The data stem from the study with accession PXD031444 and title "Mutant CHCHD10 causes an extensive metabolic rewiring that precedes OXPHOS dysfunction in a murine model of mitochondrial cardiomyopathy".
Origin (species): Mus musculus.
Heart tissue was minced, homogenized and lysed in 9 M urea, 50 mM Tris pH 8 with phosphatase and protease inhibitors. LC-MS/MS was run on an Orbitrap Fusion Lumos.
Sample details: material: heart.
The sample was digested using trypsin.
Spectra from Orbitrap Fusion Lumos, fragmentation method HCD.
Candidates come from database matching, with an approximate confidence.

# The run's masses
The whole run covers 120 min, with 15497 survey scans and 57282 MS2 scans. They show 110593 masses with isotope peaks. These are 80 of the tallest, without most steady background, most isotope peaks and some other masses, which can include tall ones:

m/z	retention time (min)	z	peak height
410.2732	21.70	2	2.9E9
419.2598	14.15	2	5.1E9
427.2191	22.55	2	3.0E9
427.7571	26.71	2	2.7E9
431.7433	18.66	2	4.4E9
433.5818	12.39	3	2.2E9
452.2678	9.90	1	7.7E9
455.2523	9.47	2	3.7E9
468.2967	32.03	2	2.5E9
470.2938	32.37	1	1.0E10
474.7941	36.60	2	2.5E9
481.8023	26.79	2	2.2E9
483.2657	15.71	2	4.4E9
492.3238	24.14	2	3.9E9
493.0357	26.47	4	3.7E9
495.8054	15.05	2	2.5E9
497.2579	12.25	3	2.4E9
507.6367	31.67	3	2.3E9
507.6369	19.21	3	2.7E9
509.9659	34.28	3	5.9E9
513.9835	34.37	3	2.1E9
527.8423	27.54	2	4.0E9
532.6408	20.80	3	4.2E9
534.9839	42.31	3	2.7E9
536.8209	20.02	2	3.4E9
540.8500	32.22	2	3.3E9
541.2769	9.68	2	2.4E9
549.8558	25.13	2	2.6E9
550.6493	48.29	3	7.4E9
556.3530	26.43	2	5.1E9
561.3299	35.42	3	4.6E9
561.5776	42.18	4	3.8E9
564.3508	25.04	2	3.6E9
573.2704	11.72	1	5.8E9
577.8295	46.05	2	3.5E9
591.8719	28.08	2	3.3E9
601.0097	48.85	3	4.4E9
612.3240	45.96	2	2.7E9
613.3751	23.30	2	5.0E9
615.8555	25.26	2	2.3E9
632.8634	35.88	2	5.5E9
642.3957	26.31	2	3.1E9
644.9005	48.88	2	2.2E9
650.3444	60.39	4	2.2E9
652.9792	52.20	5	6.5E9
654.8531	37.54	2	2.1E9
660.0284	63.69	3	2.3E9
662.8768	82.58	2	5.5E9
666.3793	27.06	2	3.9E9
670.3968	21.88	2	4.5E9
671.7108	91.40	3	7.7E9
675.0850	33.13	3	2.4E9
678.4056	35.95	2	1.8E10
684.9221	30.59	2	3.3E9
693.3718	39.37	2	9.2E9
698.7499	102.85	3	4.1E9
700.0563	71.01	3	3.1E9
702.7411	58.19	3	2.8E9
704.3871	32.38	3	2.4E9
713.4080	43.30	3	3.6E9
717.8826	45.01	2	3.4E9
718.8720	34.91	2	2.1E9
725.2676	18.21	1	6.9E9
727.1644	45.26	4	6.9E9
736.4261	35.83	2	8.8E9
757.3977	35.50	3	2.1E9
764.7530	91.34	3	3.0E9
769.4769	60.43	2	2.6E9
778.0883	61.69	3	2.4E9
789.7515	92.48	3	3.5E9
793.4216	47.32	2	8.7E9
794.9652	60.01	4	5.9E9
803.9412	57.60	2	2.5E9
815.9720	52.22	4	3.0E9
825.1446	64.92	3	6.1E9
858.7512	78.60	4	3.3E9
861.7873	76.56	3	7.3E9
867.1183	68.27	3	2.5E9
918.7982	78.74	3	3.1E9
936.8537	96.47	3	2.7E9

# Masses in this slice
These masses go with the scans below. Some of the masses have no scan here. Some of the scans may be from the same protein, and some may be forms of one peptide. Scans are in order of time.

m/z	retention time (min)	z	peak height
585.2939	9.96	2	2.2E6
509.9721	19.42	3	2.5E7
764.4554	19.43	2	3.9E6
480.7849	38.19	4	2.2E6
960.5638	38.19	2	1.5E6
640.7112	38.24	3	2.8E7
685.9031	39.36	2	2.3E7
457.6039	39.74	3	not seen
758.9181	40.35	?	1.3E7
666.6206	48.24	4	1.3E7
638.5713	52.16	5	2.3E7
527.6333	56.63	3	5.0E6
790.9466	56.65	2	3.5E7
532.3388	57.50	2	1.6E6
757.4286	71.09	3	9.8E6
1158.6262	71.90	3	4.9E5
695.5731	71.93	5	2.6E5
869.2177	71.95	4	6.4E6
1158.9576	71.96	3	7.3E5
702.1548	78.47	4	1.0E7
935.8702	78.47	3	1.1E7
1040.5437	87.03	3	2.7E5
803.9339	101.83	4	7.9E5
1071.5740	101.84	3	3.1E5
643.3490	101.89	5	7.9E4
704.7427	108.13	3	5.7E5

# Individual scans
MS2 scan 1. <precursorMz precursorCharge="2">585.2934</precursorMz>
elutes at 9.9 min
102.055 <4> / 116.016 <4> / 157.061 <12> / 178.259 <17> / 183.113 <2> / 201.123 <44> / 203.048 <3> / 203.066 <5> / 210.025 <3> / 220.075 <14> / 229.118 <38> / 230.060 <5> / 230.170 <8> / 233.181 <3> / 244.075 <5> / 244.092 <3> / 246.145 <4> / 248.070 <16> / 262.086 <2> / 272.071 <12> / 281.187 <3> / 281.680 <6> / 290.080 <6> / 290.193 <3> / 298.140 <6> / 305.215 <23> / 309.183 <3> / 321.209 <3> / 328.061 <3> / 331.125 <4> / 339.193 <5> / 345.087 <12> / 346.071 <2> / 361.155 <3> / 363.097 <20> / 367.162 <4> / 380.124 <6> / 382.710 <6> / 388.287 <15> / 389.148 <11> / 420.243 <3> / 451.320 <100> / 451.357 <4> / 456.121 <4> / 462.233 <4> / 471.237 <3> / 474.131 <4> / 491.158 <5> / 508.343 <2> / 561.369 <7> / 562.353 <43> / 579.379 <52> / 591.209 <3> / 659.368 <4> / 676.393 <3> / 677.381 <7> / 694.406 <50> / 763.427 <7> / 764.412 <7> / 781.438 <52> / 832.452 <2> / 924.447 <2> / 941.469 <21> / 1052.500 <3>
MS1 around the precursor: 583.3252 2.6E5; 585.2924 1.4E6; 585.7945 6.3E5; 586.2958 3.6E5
Assigned peaks: 451.32 = y1 +K(+304.21); 579.38 = y2 +Q; 694.41 = y3 +D; 781.44 = y4 +S; 941.47 = y5 +C(+57.02); 471.24 = y5 2+; 229.12 = b2 +VE; 389.15 = b3 +C(+57.02); 591.21 = b5 +SD; 561.37 = y2-H2O; 562.35 = y2-NH3; 676.39 = y3-H2O; 677.38 = y3-NH3; 763.43 = y4-H2O; 764.41 = y4-NH3; 382.71 = y4-NH3 2+; 924.45 = y5-NH3; 462.23 = y5-H2O 2+; 1052.50 = y6-H2O; 201.12 = a2; 361.16 = a3; 203.07 = int SD; 220.08 = int C(+57.02)S-CO; 230.06 = int C(+57.02)S-H2O; 244.09 = int DQ; 248.07 = int C(+57.02)S; 262.09 = int EC(+57.02)-CO; 272.07 = int EC(+57.02)-H2O; 290.08 = int EC(+57.02); 331.13 = int SDQ; 345.09 = int C(+57.02)SD-H2O; 363.10 = int C(+57.02)SD; 491.16 = int C(+57.02)SDQ; 102.06 = Imm-E; 305.22 = cleaved tag
Peptide call: VEC(+57.02)SDQK(+304.21)
Posterior probability: 98%
From: Tripartite motif-containing protein 72 (Trim72, Q1XH17)

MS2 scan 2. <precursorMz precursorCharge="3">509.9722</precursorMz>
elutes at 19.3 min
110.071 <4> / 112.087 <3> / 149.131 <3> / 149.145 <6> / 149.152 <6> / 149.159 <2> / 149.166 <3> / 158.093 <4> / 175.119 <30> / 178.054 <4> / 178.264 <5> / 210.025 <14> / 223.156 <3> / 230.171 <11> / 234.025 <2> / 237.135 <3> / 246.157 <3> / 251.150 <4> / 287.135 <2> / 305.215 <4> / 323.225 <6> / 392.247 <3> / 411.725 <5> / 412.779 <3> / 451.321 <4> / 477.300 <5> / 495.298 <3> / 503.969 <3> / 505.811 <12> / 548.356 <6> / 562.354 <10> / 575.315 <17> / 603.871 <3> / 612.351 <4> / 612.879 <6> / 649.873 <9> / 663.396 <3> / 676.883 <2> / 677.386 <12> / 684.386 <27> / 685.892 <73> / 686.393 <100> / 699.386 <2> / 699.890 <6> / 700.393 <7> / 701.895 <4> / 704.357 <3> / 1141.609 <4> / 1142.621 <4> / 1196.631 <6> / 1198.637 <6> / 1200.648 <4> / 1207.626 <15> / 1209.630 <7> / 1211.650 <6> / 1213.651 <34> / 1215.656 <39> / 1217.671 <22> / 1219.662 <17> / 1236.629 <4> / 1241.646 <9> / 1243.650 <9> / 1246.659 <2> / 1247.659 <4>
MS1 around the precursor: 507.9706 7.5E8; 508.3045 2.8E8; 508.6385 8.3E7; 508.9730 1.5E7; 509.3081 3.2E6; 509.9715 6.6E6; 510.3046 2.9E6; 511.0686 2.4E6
Assigned peaks: 175.12 = y1 +R; 575.32 = y5; 704.36 = y6 +E; 392.25 = b1 +(+304.21)-S; 412.78 = b2 2+ +K(+304.21); 477.30 = b3 2+ +E; 505.81 = b4 2+ +G; 562.35 = b5 2+ +L; 612.88 = b6 2+ +T; 158.09 = y1-NH3; 287.14 = y2-NH3; 603.87 = b6-H2O 2+; 503.97 = precursor-H2O 3+; 112.09 = Imm-R-NH3; 305.22 = cleaved tag
Peptide call: (+304.21)-SK(+304.21)EGLTER
Posterior probability: 99%
From: Lysine--tRNA ligase (Kars1, Q99MN1)

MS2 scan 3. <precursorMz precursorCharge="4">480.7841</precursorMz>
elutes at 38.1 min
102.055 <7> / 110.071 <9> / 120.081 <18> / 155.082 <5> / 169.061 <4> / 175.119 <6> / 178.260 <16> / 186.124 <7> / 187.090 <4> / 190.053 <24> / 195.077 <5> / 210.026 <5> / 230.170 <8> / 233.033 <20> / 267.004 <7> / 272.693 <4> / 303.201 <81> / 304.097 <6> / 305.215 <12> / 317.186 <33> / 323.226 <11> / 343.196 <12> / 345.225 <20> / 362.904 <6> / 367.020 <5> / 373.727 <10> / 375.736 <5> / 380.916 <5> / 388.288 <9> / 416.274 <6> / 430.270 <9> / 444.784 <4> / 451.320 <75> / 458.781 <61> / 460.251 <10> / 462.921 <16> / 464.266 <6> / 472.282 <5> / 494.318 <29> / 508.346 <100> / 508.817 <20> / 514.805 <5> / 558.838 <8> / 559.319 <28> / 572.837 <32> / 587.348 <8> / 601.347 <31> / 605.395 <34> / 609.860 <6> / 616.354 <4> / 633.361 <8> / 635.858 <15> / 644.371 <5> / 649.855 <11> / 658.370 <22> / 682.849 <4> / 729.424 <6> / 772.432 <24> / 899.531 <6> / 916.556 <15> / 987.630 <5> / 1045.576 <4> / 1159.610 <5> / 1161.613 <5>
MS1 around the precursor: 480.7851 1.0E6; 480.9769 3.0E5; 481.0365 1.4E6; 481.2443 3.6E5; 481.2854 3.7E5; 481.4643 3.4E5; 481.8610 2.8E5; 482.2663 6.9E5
Assigned peaks: 451.32 = y1 +K(+304.21); 508.35 = y2 +G; 605.40 = y3 +P; 303.20 = y3 2+; 633.36 = b3 +(+304.21)-RGD; 317.19 = b3 2+; 373.73 = b4 2+ +I; 430.27 = b5 2+ +I; 916.56 = b6 +G; 458.78 = b6 2+; 572.84 = b8 2+ +VE; 601.35 = b9 2+ +G; 658.37 = b10 2+ +N; 729.42 = b4-NH3; 899.53 = b6-NH3; 649.86 = b10-NH3 2+; 155.08 = int PG; 102.06 = Imm-E; 305.22 = cleaved tag
Peptide call: (+304.21)-RGDIIGVEGNPGK(+304.21)
Posterior probability: 99%
From: Lysine--tRNA ligase (Kars1, Q99MN1)

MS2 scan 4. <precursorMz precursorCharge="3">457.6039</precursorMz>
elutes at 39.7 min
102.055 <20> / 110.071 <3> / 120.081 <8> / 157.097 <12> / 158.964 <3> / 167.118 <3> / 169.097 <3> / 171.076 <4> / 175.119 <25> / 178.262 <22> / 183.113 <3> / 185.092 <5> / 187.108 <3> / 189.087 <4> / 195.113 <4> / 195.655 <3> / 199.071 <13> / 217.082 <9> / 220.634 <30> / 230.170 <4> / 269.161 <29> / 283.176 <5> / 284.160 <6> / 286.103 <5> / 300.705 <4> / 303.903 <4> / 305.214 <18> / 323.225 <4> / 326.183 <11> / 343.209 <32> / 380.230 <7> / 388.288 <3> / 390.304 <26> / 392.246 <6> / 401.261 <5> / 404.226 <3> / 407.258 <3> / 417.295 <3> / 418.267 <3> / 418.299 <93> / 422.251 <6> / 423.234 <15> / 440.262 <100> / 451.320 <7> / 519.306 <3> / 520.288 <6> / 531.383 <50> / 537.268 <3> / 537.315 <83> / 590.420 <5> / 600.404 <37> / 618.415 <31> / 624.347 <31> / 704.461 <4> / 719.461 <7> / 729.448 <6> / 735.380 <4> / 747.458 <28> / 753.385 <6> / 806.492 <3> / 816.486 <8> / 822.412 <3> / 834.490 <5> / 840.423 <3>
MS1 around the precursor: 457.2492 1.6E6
Assigned peaks: 175.12 = y1 +R; 343.21 = y3 +PA; 440.26 = y4 +P; 220.63 = y4 2+; 537.32 = y5 +P; 269.16 = y5 2+; 624.35 = y6 +S; 753.39 = y7 +E; 840.42 = y8 +S; 418.30 = b1 +(+304.21)-I; 531.38 = b2 +L; 618.42 = b3 +S; 747.46 = b4 +E; 834.49 = b5 +S; 326.18 = y3-NH3; 422.25 = y4-H2O; 423.23 = y4-NH3; 520.29 = y5-NH3; 735.38 = y7-H2O; 822.41 = y8-H2O; 600.40 = b3-H2O; 729.45 = b4-H2O; 816.49 = b5-H2O; 390.30 = a1; 590.42 = a3; 719.46 = a4; 806.49 = a5; 157.10 = int SP-CO; 167.12 = int PP-CO; 169.10 = int PA; 185.09 = int SP; 189.09 = int SE-CO; 195.11 = int PP; 199.07 = int SE-H2O; 217.08 = int SE; 102.06 = Imm-E; 305.21 = cleaved tag
Peptide call: (+304.21)-ILSESPPPAR
Posterior probability: 99%
From: Tripartite motif-containing protein 72 (Trim72, Q1XH17)

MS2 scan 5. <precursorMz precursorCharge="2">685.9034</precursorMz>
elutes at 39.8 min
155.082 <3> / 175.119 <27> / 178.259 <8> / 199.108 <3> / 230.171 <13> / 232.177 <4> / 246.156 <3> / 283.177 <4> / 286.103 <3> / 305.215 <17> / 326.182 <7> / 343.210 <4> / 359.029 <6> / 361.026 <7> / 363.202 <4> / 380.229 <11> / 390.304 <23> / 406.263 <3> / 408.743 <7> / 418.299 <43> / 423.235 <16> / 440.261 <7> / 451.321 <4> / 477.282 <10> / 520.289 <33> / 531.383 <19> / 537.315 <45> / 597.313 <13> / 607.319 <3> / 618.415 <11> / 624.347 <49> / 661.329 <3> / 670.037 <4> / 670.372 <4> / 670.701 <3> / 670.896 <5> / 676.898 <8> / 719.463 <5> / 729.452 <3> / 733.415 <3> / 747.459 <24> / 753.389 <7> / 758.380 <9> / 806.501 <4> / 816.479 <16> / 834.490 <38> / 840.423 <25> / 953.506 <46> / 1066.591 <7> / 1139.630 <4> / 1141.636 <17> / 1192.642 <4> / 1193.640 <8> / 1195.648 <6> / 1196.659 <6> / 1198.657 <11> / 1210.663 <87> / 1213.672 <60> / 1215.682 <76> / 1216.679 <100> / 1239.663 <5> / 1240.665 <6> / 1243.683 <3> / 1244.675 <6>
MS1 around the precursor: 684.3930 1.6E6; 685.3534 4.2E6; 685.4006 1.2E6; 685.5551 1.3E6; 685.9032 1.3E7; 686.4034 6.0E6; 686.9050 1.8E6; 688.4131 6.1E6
Same neutral mass as scan 4, in a different charge state and at about the same time. The peaks in common include scan 4's b5, y1, y3, y4, y5, y6, y7 and y8.
Assigned peaks: 175.12 = y1 +R; 246.16 = y2 +A; 343.21 = y3 +P; 440.26 = y4 +P; 537.32 = y5 +P; 624.35 = y6 +S; 753.39 = y7 +E; 840.42 = y8 +S; 953.51 = y9 +L; 418.30 = b1 +(+304.21)-I; 531.38 = b2 +L; 618.42 = b3 +S; 747.46 = b4 +E; 834.49 = b5 +S; 326.18 = y3-NH3; 423.24 = y4-NH3; 520.29 = y5-NH3; 607.32 = y6-NH3; 729.45 = b4-H2O; 816.48 = b5-H2O; 390.30 = a1; 719.46 = a4; 676.90 = precursor-H2O 2+; 363.20 = int PPPA; 305.22 = cleaved tag
Peptide call: (+304.21)-ILSESPPPAR
Posterior probability: 99%
From: Tripartite motif-containing protein 72 (Trim72, Q1XH17)

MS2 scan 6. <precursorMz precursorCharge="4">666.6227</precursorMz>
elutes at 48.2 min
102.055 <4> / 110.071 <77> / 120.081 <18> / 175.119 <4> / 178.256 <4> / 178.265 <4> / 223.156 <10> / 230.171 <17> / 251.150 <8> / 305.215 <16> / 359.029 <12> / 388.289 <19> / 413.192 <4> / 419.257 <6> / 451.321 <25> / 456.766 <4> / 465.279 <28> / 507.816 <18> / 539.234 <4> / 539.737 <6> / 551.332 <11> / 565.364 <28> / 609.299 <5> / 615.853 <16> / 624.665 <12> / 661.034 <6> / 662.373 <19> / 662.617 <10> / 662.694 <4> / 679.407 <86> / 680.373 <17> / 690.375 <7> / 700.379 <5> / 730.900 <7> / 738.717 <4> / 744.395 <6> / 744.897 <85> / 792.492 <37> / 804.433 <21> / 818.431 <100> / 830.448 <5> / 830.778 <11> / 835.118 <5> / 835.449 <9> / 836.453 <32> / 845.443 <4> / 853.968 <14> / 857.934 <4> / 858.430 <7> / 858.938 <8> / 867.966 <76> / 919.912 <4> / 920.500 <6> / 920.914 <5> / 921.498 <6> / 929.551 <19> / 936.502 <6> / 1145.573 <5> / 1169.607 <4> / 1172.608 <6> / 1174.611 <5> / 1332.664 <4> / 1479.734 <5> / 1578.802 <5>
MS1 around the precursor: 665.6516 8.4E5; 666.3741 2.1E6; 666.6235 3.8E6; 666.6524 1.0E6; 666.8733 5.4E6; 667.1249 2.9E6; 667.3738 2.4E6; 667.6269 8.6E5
Assigned peaks: 451.32 = y1 +K(+304.21); 565.36 = y2 +N; 679.41 = y3 +N; 792.49 = y4 +I; 929.55 = y5 +H; 465.28 = y5 2+; 419.26 = b1 +(+304.21)-N; 507.82 = b3 2+ +YK(+304.21); 551.33 = b4 2+ +S; 615.85 = b5 2+ +E; 680.37 = b6 2+ +E; 744.90 = b7 2+ +E; 818.43 = b8 2+ +F; 867.97 = b9 2+ +V; 936.50 = b10 2+ +H; 624.67 = b10 3+; 700.38 = b12 3+ +IN; 456.77 = y5-NH3 2+; 223.16 = int HI-CO; 251.15 = int HI; 102.06 = Imm-E; 110.07 = Imm-H; 120.08 = Imm-F; 305.22 = cleaved tag
Peptide call: (+304.21)-NYK(+304.21)SEEEFVHINNK(+304.21)
Posterior probability: 99%
From: Lysine--tRNA ligase (Kars1, Q99MN1)

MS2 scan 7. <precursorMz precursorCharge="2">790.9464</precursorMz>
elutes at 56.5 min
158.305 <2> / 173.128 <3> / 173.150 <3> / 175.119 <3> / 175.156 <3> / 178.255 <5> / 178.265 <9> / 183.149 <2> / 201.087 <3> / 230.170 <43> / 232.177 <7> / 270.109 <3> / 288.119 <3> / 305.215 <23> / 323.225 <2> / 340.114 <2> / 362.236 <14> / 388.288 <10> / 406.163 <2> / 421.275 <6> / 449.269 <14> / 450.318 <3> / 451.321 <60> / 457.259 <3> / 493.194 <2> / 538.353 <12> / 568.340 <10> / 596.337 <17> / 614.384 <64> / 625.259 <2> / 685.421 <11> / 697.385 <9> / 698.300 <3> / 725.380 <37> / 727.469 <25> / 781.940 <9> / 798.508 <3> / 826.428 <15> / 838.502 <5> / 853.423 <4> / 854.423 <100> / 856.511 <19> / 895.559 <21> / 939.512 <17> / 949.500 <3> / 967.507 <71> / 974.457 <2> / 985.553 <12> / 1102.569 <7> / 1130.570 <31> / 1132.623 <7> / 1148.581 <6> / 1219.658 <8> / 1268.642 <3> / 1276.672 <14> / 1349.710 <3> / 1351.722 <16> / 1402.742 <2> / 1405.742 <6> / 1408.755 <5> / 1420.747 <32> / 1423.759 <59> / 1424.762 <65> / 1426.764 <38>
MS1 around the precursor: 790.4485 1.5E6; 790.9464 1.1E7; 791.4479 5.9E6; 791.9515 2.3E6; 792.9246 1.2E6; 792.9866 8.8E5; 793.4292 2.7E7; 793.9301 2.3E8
Assigned peaks: 451.32 = y1 +K(+304.21); 614.38 = y2 +Y; 727.47 = y3 +I; 856.51 = y4 +E; 985.55 = y5 +E; 1132.62 = y6 +F; 1219.66 = y7 +S; 362.24 = b1 +(+304.21)-G; 449.27 = b2 +S; 596.34 = b3 +F; 725.38 = b4 +E; 854.42 = b5 +E; 967.51 = b6 +I; 1130.57 = b7 +Y; 838.50 = y4-H2O; 949.50 = b6-H2O; 421.28 = a2; 568.34 = a3; 697.39 = a4; 826.43 = a5; 939.51 = a6; 1102.57 = a7; 781.94 = precursor-H2O 2+; 406.16 = int FEE; 493.19 = int SFEE; 305.22 = cleaved tag
Peptide call: (+304.21)-GSFEEIYK(+304.21)
Posterior probability: 99%
From: Ras-related protein R-Ras2 (Rras2, P62071)

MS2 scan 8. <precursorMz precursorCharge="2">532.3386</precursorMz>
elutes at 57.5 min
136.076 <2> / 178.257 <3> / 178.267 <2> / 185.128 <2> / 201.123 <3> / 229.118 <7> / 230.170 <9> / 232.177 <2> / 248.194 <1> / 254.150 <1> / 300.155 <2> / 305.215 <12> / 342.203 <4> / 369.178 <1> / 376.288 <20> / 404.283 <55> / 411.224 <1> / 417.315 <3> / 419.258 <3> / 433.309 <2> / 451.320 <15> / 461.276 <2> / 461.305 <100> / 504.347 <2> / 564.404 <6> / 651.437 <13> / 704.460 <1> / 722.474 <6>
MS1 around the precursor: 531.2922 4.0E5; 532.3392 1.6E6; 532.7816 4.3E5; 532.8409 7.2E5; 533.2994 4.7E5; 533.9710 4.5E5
Assigned peaks: 451.32 = y1 +K(+304.21); 564.40 = y2 +L; 651.44 = y3 +S; 722.47 = y4 +A; 229.12 = b2 +LD; 342.20 = b3 +L; 433.31 = y1-H2O; 704.46 = y4-H2O; 201.12 = a2; 305.22 = cleaved tag
Peptide call: LDLASLK(+304.21)
Posterior probability: 99%
From: Retinol dehydrogenase 13 (Rdh13, Q8CEE7)

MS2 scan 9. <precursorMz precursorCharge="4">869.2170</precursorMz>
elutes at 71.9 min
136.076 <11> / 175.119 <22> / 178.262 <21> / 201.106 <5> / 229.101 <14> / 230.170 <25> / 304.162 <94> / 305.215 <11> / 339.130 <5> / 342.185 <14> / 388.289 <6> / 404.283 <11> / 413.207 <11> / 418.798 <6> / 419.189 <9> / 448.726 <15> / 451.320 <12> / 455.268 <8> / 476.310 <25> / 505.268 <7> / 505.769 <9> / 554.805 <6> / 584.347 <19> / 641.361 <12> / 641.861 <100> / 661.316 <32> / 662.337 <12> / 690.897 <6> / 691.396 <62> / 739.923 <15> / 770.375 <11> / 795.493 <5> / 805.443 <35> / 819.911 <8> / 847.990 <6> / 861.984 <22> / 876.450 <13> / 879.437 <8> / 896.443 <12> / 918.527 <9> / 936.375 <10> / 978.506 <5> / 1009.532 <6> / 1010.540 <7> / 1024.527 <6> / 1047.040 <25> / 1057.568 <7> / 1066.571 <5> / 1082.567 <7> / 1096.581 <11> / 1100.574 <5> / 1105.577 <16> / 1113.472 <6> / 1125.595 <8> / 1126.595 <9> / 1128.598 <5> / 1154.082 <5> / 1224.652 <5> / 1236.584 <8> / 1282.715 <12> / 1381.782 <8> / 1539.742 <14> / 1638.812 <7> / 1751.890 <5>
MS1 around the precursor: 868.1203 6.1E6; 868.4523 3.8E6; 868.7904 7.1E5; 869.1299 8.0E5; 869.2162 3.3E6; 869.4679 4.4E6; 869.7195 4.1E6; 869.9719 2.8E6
Assigned peaks: 175.12 = y1 +R; 304.16 = y2 +E; 419.19 = y3 +D; 661.32 = y5 +LE; 936.38 = y7 +C(+57.02)D; 1539.74 = y10 +GNK(+304.21); 770.38 = y10 2+; 1638.81 = y11 +V; 819.91 = y11 2+; 1751.89 = y12 +L; 876.45 = y12 2+; 1047.04 = y15 2+ +PMI; 1096.58 = y16 2+ +V; 1154.08 = y17 2+ +D; 404.28 = b1 +(+304.21)-V; 418.80 = b2 2+ +K(+304.21); 476.31 = b3 2+ +D; 584.35 = b5 2+ +TD; 1282.72 = b6 +D; 641.86 = b6 2+; 1381.78 = b7 +V; 691.40 = b7 2+; 739.92 = b8 2+ +P; 805.44 = b9 2+ +M; 861.98 = b10 2+ +I; 918.53 = b11 2+ +L; 1057.57 = b20 3+; 1100.57 = b21 3+ +E; 201.11 = int PM-CO; 229.10 = int PM; 342.19 = int PMI; 455.27 = int PMIL; 305.22 = cleaved tag
Peptide call: (+304.21)-VK(+304.21)DTDDVPMILVGNK(+304.21)C(+57.02)DLEDER
Posterior probability: 99%
From: Ras-related protein Rap-1b (Rap1b, Q99JI6)

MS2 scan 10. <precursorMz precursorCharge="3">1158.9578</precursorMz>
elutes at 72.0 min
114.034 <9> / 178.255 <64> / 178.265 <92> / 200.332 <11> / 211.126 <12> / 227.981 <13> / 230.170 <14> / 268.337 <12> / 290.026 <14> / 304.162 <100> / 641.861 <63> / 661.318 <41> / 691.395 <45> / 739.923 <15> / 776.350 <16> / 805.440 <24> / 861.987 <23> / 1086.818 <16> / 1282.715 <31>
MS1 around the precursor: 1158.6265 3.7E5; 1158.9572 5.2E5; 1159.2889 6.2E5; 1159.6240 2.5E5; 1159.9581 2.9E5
Assigned peaks: 304.16 = y2 +ER; 661.32 = y5 +LED; 776.35 = y6 +D; 1282.72 = b6; 641.86 = b6 2+; 691.40 = b7 2+ +V; 739.92 = b8 2+ +P; 805.44 = b9 2+ +M; 861.99 = b10 2+ +I
Peptide call: (+304.21)-VK(+304.21)DTDDVPMILVGNK(+304.21)C(+57.02)DLEDER at M+1
Posterior probability: 90%
From: Ras-related protein Rap-1b (Rap1b, Q99JI6)

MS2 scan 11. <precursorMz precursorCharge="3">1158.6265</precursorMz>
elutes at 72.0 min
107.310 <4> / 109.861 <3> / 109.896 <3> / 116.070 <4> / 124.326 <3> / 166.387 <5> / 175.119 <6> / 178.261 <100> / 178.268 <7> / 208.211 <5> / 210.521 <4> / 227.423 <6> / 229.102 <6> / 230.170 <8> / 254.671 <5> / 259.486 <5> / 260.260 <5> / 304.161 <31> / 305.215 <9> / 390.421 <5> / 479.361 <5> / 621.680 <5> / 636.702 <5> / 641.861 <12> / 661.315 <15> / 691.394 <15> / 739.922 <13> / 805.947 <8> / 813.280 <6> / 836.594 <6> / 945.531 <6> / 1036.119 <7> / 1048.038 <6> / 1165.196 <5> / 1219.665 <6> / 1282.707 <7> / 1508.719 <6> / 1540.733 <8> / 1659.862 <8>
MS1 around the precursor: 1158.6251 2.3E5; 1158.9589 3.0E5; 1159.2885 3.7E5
The same neutral mass as scan 9, in a different charge state and at about the same time. Shared peaks include scan 9's b6, b6 2+, b7 2+, b8 2+, y1, y2 and y5.
Assigned peaks: 175.12 = y1 +R; 304.16 = y2 +E; 661.32 = y5 +LED; 1282.71 = b6; 641.86 = b6 2+; 691.39 = b7 2+ +V; 739.92 = b8 2+ +P; 305.22 = cleaved tag
Peptide call: (+304.21)-VK(+304.21)DTDDVPMILVGNK(+304.21)C(+57.02)DLEDER
Posterior probability: 90%
From: Ras-related protein Rap-1b (Rap1b, Q99JI6)

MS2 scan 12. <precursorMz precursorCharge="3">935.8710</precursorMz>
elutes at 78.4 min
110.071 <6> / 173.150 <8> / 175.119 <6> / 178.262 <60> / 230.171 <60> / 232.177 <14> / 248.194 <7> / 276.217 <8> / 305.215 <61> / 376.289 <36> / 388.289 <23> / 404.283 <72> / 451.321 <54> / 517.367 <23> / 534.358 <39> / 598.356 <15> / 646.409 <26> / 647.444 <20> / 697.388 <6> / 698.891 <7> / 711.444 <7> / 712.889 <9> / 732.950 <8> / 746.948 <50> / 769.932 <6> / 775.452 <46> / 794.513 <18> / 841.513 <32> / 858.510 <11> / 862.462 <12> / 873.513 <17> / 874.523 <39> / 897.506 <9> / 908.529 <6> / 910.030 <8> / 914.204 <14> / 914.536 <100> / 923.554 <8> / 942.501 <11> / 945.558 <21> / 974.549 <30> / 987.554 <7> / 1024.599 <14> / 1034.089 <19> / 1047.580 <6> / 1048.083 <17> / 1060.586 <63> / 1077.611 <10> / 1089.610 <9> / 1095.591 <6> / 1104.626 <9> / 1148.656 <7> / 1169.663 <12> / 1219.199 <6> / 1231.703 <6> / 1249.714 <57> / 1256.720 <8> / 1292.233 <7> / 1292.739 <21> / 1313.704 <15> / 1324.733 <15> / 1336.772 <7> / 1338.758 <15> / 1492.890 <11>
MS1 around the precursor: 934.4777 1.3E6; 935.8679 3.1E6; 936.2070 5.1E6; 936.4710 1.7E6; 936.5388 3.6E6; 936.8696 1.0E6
Assigned peaks: 451.32 = y1 +K(+304.21); 598.36 = y2 +M(+15.99); 711.44 = y3 +L; 858.51 = y4 +F; 987.55 = y5 +E; 1313.70 = y8 +PQT; 873.51 = y9 2+ +K(+304.21); 404.28 = b1 +(+304.21)-V; 517.37 = b2 +L; 646.41 = b3 +E; 775.45 = b4 +E; 874.52 = b5 +V; 945.56 = b6 +A; 1060.59 = b7 +D; 1492.89 = b8 +K(+304.21); 746.95 = b8 2+; 910.03 = b11 2+ +PQT; 974.55 = b12 2+ +E; 1048.08 = b13 2+ +F; 1104.63 = b14 2+ +L; 534.36 = y2-CH4SO; 647.44 = y3-CH4SO; 794.51 = y4-CH4SO; 923.55 = y5-CH4SO; 1024.60 = y6-CH4SO; 1249.71 = y8-CH4SO; 841.51 = y9-CH4SO 2+; 376.29 = a1; 914.54 = precursor-CH4SO 3+; 305.22 = cleaved tag
Peptide call: (+304.21)-VLEEVADK(+304.21)PQTEFLM(+15.99)K(+304.21)
Posterior probability: 99%
From: Tripartite motif-containing protein 72 (Trim72, Q1XH17)

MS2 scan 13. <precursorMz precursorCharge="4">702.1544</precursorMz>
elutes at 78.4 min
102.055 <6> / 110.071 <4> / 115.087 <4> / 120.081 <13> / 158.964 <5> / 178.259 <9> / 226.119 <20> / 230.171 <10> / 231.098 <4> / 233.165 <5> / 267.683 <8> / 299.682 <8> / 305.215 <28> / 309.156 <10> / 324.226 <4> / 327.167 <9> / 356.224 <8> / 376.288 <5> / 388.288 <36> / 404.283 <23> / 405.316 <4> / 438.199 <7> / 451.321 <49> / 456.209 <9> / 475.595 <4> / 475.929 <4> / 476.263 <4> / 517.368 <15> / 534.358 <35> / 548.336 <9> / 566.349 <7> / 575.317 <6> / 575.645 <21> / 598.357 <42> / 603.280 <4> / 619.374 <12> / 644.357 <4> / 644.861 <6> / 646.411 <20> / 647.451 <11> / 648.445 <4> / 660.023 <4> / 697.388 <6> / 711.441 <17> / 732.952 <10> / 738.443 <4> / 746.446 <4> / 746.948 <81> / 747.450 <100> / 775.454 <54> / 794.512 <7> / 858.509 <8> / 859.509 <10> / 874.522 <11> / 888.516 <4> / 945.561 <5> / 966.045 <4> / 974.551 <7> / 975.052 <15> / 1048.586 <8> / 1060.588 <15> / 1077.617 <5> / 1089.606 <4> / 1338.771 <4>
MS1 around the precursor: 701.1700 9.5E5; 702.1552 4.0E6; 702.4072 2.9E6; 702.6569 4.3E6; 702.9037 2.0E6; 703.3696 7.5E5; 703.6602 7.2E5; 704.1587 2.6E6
The same neutral mass as scan 12, in a different charge state and at about the same time. Shared peaks include that scan's b6, b7, b8 2+, b12 2+, y1, y2, y3 and y4.
Assigned peaks: 451.32 = y1 +K(+304.21); 598.36 = y2 +M(+15.99); 299.68 = y2 2+; 711.44 = y3 +L; 356.22 = y3 2+; 858.51 = y4 +F; 404.28 = b1 +(+304.21)-V; 517.37 = b2 +L; 646.41 = b3 +E; 775.45 = b4 +E; 874.52 = b5 +V; 945.56 = b6 +A; 1060.59 = b7 +D; 746.95 = b8 2+ +K(+304.21); 859.51 = b10 2+ +PQ; 974.55 = b12 2+ +TE; 534.36 = y2-CH4SO; 267.68 = y2-CH4SO 2+; 324.23 = y3-CH4SO 2+; 794.51 = y4-CH4SO; 738.44 = b8-NH3 2+; 966.05 = b12-NH3 2+; 376.29 = a1; 226.12 = int PQ; 231.10 = int TE; 309.16 = int PQT-H2O; 327.17 = int PQT; 456.21 = int PQTE; 548.34 = int DK(+304.21); 603.28 = int PQTEF; 619.37 = int ADK(+304.21); 102.06 = Imm-E; 120.08 = Imm-F; 305.22 = cleaved tag; 747.45 = b8 2+ 13C; 975.05 = b12 2+ 13C
Peptide call: (+304.21)-VLEEVADK(+304.21)PQTEFLM(+15.99)K(+304.21)
Posterior probability: 99%
From: Tripartite motif-containing protein 72 (Trim72, Q1XH17)

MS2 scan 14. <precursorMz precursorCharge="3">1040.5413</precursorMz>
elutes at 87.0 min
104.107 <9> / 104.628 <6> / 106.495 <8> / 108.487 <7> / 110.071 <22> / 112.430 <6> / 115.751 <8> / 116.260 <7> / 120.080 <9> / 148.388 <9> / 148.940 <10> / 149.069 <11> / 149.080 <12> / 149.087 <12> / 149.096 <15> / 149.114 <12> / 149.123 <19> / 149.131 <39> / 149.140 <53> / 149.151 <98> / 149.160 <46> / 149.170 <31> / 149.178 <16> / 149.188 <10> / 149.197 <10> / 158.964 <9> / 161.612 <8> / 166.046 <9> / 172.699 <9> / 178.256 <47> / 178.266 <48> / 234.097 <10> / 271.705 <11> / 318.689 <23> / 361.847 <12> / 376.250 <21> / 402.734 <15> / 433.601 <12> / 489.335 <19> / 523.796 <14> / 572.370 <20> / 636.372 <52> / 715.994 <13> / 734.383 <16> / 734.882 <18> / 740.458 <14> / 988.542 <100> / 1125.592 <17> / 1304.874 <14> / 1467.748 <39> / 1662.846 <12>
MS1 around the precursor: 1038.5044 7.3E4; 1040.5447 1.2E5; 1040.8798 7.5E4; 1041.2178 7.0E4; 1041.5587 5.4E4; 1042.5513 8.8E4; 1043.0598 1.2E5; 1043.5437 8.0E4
Assigned peaks: 402.73 = y8 2+; 988.54 = y10 +PS; 1125.59 = y11 +H; 1467.75 = y15; 734.38 = y15 2+; 376.25 = b1 +(+304.21)-A; 489.34 = b2 +L; 636.37 = b3 +M(+15.99); 572.37 = b3-CH4SO; 740.46 = b5-CH4SO; 110.07 = Imm-H; 120.08 = Imm-F; 734.88 = y15 2+ 13C
Peptide call: (+304.21)-ALM(+15.99)PALEELTFDPSSAHPSLVVSSSGR at M+1
Posterior probability: 90%
From: Tripartite motif-containing protein 72 (Trim72, Q1XH17)

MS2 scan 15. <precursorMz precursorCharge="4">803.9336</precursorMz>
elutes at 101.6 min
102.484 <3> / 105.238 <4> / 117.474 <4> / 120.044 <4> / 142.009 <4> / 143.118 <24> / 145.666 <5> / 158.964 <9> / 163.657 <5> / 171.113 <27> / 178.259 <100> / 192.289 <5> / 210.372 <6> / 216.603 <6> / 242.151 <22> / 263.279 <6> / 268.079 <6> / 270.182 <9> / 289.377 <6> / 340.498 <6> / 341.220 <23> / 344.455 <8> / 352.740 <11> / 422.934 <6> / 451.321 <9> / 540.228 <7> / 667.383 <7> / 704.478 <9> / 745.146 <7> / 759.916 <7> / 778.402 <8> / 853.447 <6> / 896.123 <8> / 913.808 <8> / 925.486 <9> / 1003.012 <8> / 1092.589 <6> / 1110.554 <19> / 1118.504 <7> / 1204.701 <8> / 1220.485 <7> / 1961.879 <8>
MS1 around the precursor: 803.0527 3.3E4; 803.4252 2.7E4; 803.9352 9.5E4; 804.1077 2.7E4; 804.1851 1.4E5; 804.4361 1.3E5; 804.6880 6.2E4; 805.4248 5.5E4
Assigned peaks: 704.48 = y3 +K(+304.21)PR; 352.74 = y3 2+; 759.92 = y10 2+; 1003.01 = y14 2+; 1110.55 = y16 2+ +SQ; 778.40 = y17 3+ +L; 171.11 = b2 +AV; 242.15 = b3 +A; 341.22 = b4 +V; 143.12 = a2; 270.18 = int VAV
Peptide call: AVAVVAQQLLSQGEHYWEVEVGDK(+304.21)PR
Posterior probability: 90%
From: Tripartite motif-containing protein 72 (Trim72, Q1XH17)

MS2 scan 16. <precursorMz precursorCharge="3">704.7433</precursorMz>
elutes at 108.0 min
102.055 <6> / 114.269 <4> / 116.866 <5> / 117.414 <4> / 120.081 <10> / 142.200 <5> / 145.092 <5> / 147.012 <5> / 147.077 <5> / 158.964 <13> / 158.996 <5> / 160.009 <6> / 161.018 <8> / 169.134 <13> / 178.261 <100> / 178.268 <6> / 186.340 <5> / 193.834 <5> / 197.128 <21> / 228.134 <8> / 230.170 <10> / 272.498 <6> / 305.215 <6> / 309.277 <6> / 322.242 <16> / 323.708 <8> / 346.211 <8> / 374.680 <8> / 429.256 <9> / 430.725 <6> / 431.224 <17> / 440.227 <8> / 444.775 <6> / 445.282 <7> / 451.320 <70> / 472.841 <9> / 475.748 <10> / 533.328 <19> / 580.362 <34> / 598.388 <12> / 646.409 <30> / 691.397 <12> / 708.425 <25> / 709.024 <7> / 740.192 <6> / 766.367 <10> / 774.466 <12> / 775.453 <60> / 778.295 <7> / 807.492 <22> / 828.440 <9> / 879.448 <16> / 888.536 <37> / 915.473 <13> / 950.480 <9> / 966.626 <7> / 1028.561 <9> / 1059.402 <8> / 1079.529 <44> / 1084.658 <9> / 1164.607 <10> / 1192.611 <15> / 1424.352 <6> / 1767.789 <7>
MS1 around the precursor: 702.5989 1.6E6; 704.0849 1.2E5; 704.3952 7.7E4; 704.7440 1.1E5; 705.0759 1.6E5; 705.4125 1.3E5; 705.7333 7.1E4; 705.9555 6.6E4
Assigned peaks: 451.32 = y1 +K(+304.21); 598.39 = y2 +F; 828.44 = y4 +DD; 915.47 = y5 +S; 1028.56 = y6 +I; 533.33 = b2 +(+304.21)-LD; 646.41 = b3 +I; 775.45 = b4 +Q(+0.98); 888.54 = b5 +L; 1084.66 = b7 +PV; 120.08 = Imm-F; 305.22 = cleaved tag
Peptide call: (+304.21)-LDIQ(+0.98)LPVISDDFK(+304.21)
Posterior probability: 98%
From: Tripartite motif-containing protein 72 (Trim72, Q1XH17)

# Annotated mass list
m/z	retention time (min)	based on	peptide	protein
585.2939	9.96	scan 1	VEC(+57.02)SDQK(+304.21)	Trim72
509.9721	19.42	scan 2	(+304.21)-SK(+304.21)EGLTER	Kars1
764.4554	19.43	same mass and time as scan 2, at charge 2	(+304.21)-SK(+304.21)EGLTER	Kars1
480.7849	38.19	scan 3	(+304.21)-RGDIIGVEGNPGK(+304.21)	Kars1
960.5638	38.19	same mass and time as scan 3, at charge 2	(+304.21)-RGDIIGVEGNPGK(+304.21)	Kars1
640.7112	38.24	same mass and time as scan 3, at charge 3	(+304.21)-RGDIIGVEGNPGK(+304.21)	Kars1
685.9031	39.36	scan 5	(+304.21)-ILSESPPPAR	Trim72
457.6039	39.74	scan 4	(+304.21)-ILSESPPPAR	Trim72
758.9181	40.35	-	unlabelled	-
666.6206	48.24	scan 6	(+304.21)-NYK(+304.21)SEEEFVHINNK(+304.21)	Kars1
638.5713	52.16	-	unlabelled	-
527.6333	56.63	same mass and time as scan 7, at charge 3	(+304.21)-GSFEEIYK(+304.21)	Rras2
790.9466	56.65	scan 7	(+304.21)-GSFEEIYK(+304.21)	Rras2
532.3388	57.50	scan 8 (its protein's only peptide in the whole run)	LDLASLK(+304.21)	Rdh13 (rests on one peptide)
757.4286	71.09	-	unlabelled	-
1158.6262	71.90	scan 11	(+304.21)-VK(+304.21)DTDDVPMILVGNK(+304.21)C(+57.02)DLEDER	Rap1b
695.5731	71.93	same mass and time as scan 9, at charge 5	(+304.21)-VK(+304.21)DTDDVPMILVGNK(+304.21)C(+57.02)DLEDER	Rap1b
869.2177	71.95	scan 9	(+304.21)-VK(+304.21)DTDDVPMILVGNK(+304.21)C(+57.02)DLEDER	Rap1b
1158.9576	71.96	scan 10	(+304.21)-VK(+304.21)DTDDVPMILVGNK(+304.21)C(+57.02)DLEDER at M+1	Rap1b
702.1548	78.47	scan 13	(+304.21)-VLEEVADK(+304.21)PQTEFLM(+15.99)K(+304.21)	Trim72
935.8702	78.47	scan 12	(+304.21)-VLEEVADK(+304.21)PQTEFLM(+15.99)K(+304.21)	Trim72
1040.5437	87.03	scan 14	(+304.21)-ALM(+15.99)PALEELTFDPSSAHPSLVVSSSGR at M+1	Trim72
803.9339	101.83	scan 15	AVAVVAQQLLSQGEHYWEVEVGDK(+304.21)PR	Trim72
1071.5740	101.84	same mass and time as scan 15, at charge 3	AVAVVAQQLLSQGEHYWEVEVGDK(+304.21)PR	Trim72
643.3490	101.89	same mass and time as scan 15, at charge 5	AVAVVAQQLLSQGEHYWEVEVGDK(+304.21)PR	Trim72
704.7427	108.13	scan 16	(+304.21)-LDIQ(+0.98)LPVISDDFK(+304.21)	Trim72

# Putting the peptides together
- Scans 1, 4, 5, 12, 13, 14, 15 and 16: 6 peptides of Tripartite motif-containing protein 72 (Trim72, Q1XH17). These scans cover residues 225-240, 251-273, 283-309, 311-317 and 331-356 of its 477 residues.
- Scans 2, 3 and 6: 3 peptides of Lysine--tRNA ligase (Kars1, Q99MN1). These scans cover residues 160-173, 176-188 and 476-483 of its 595 residues.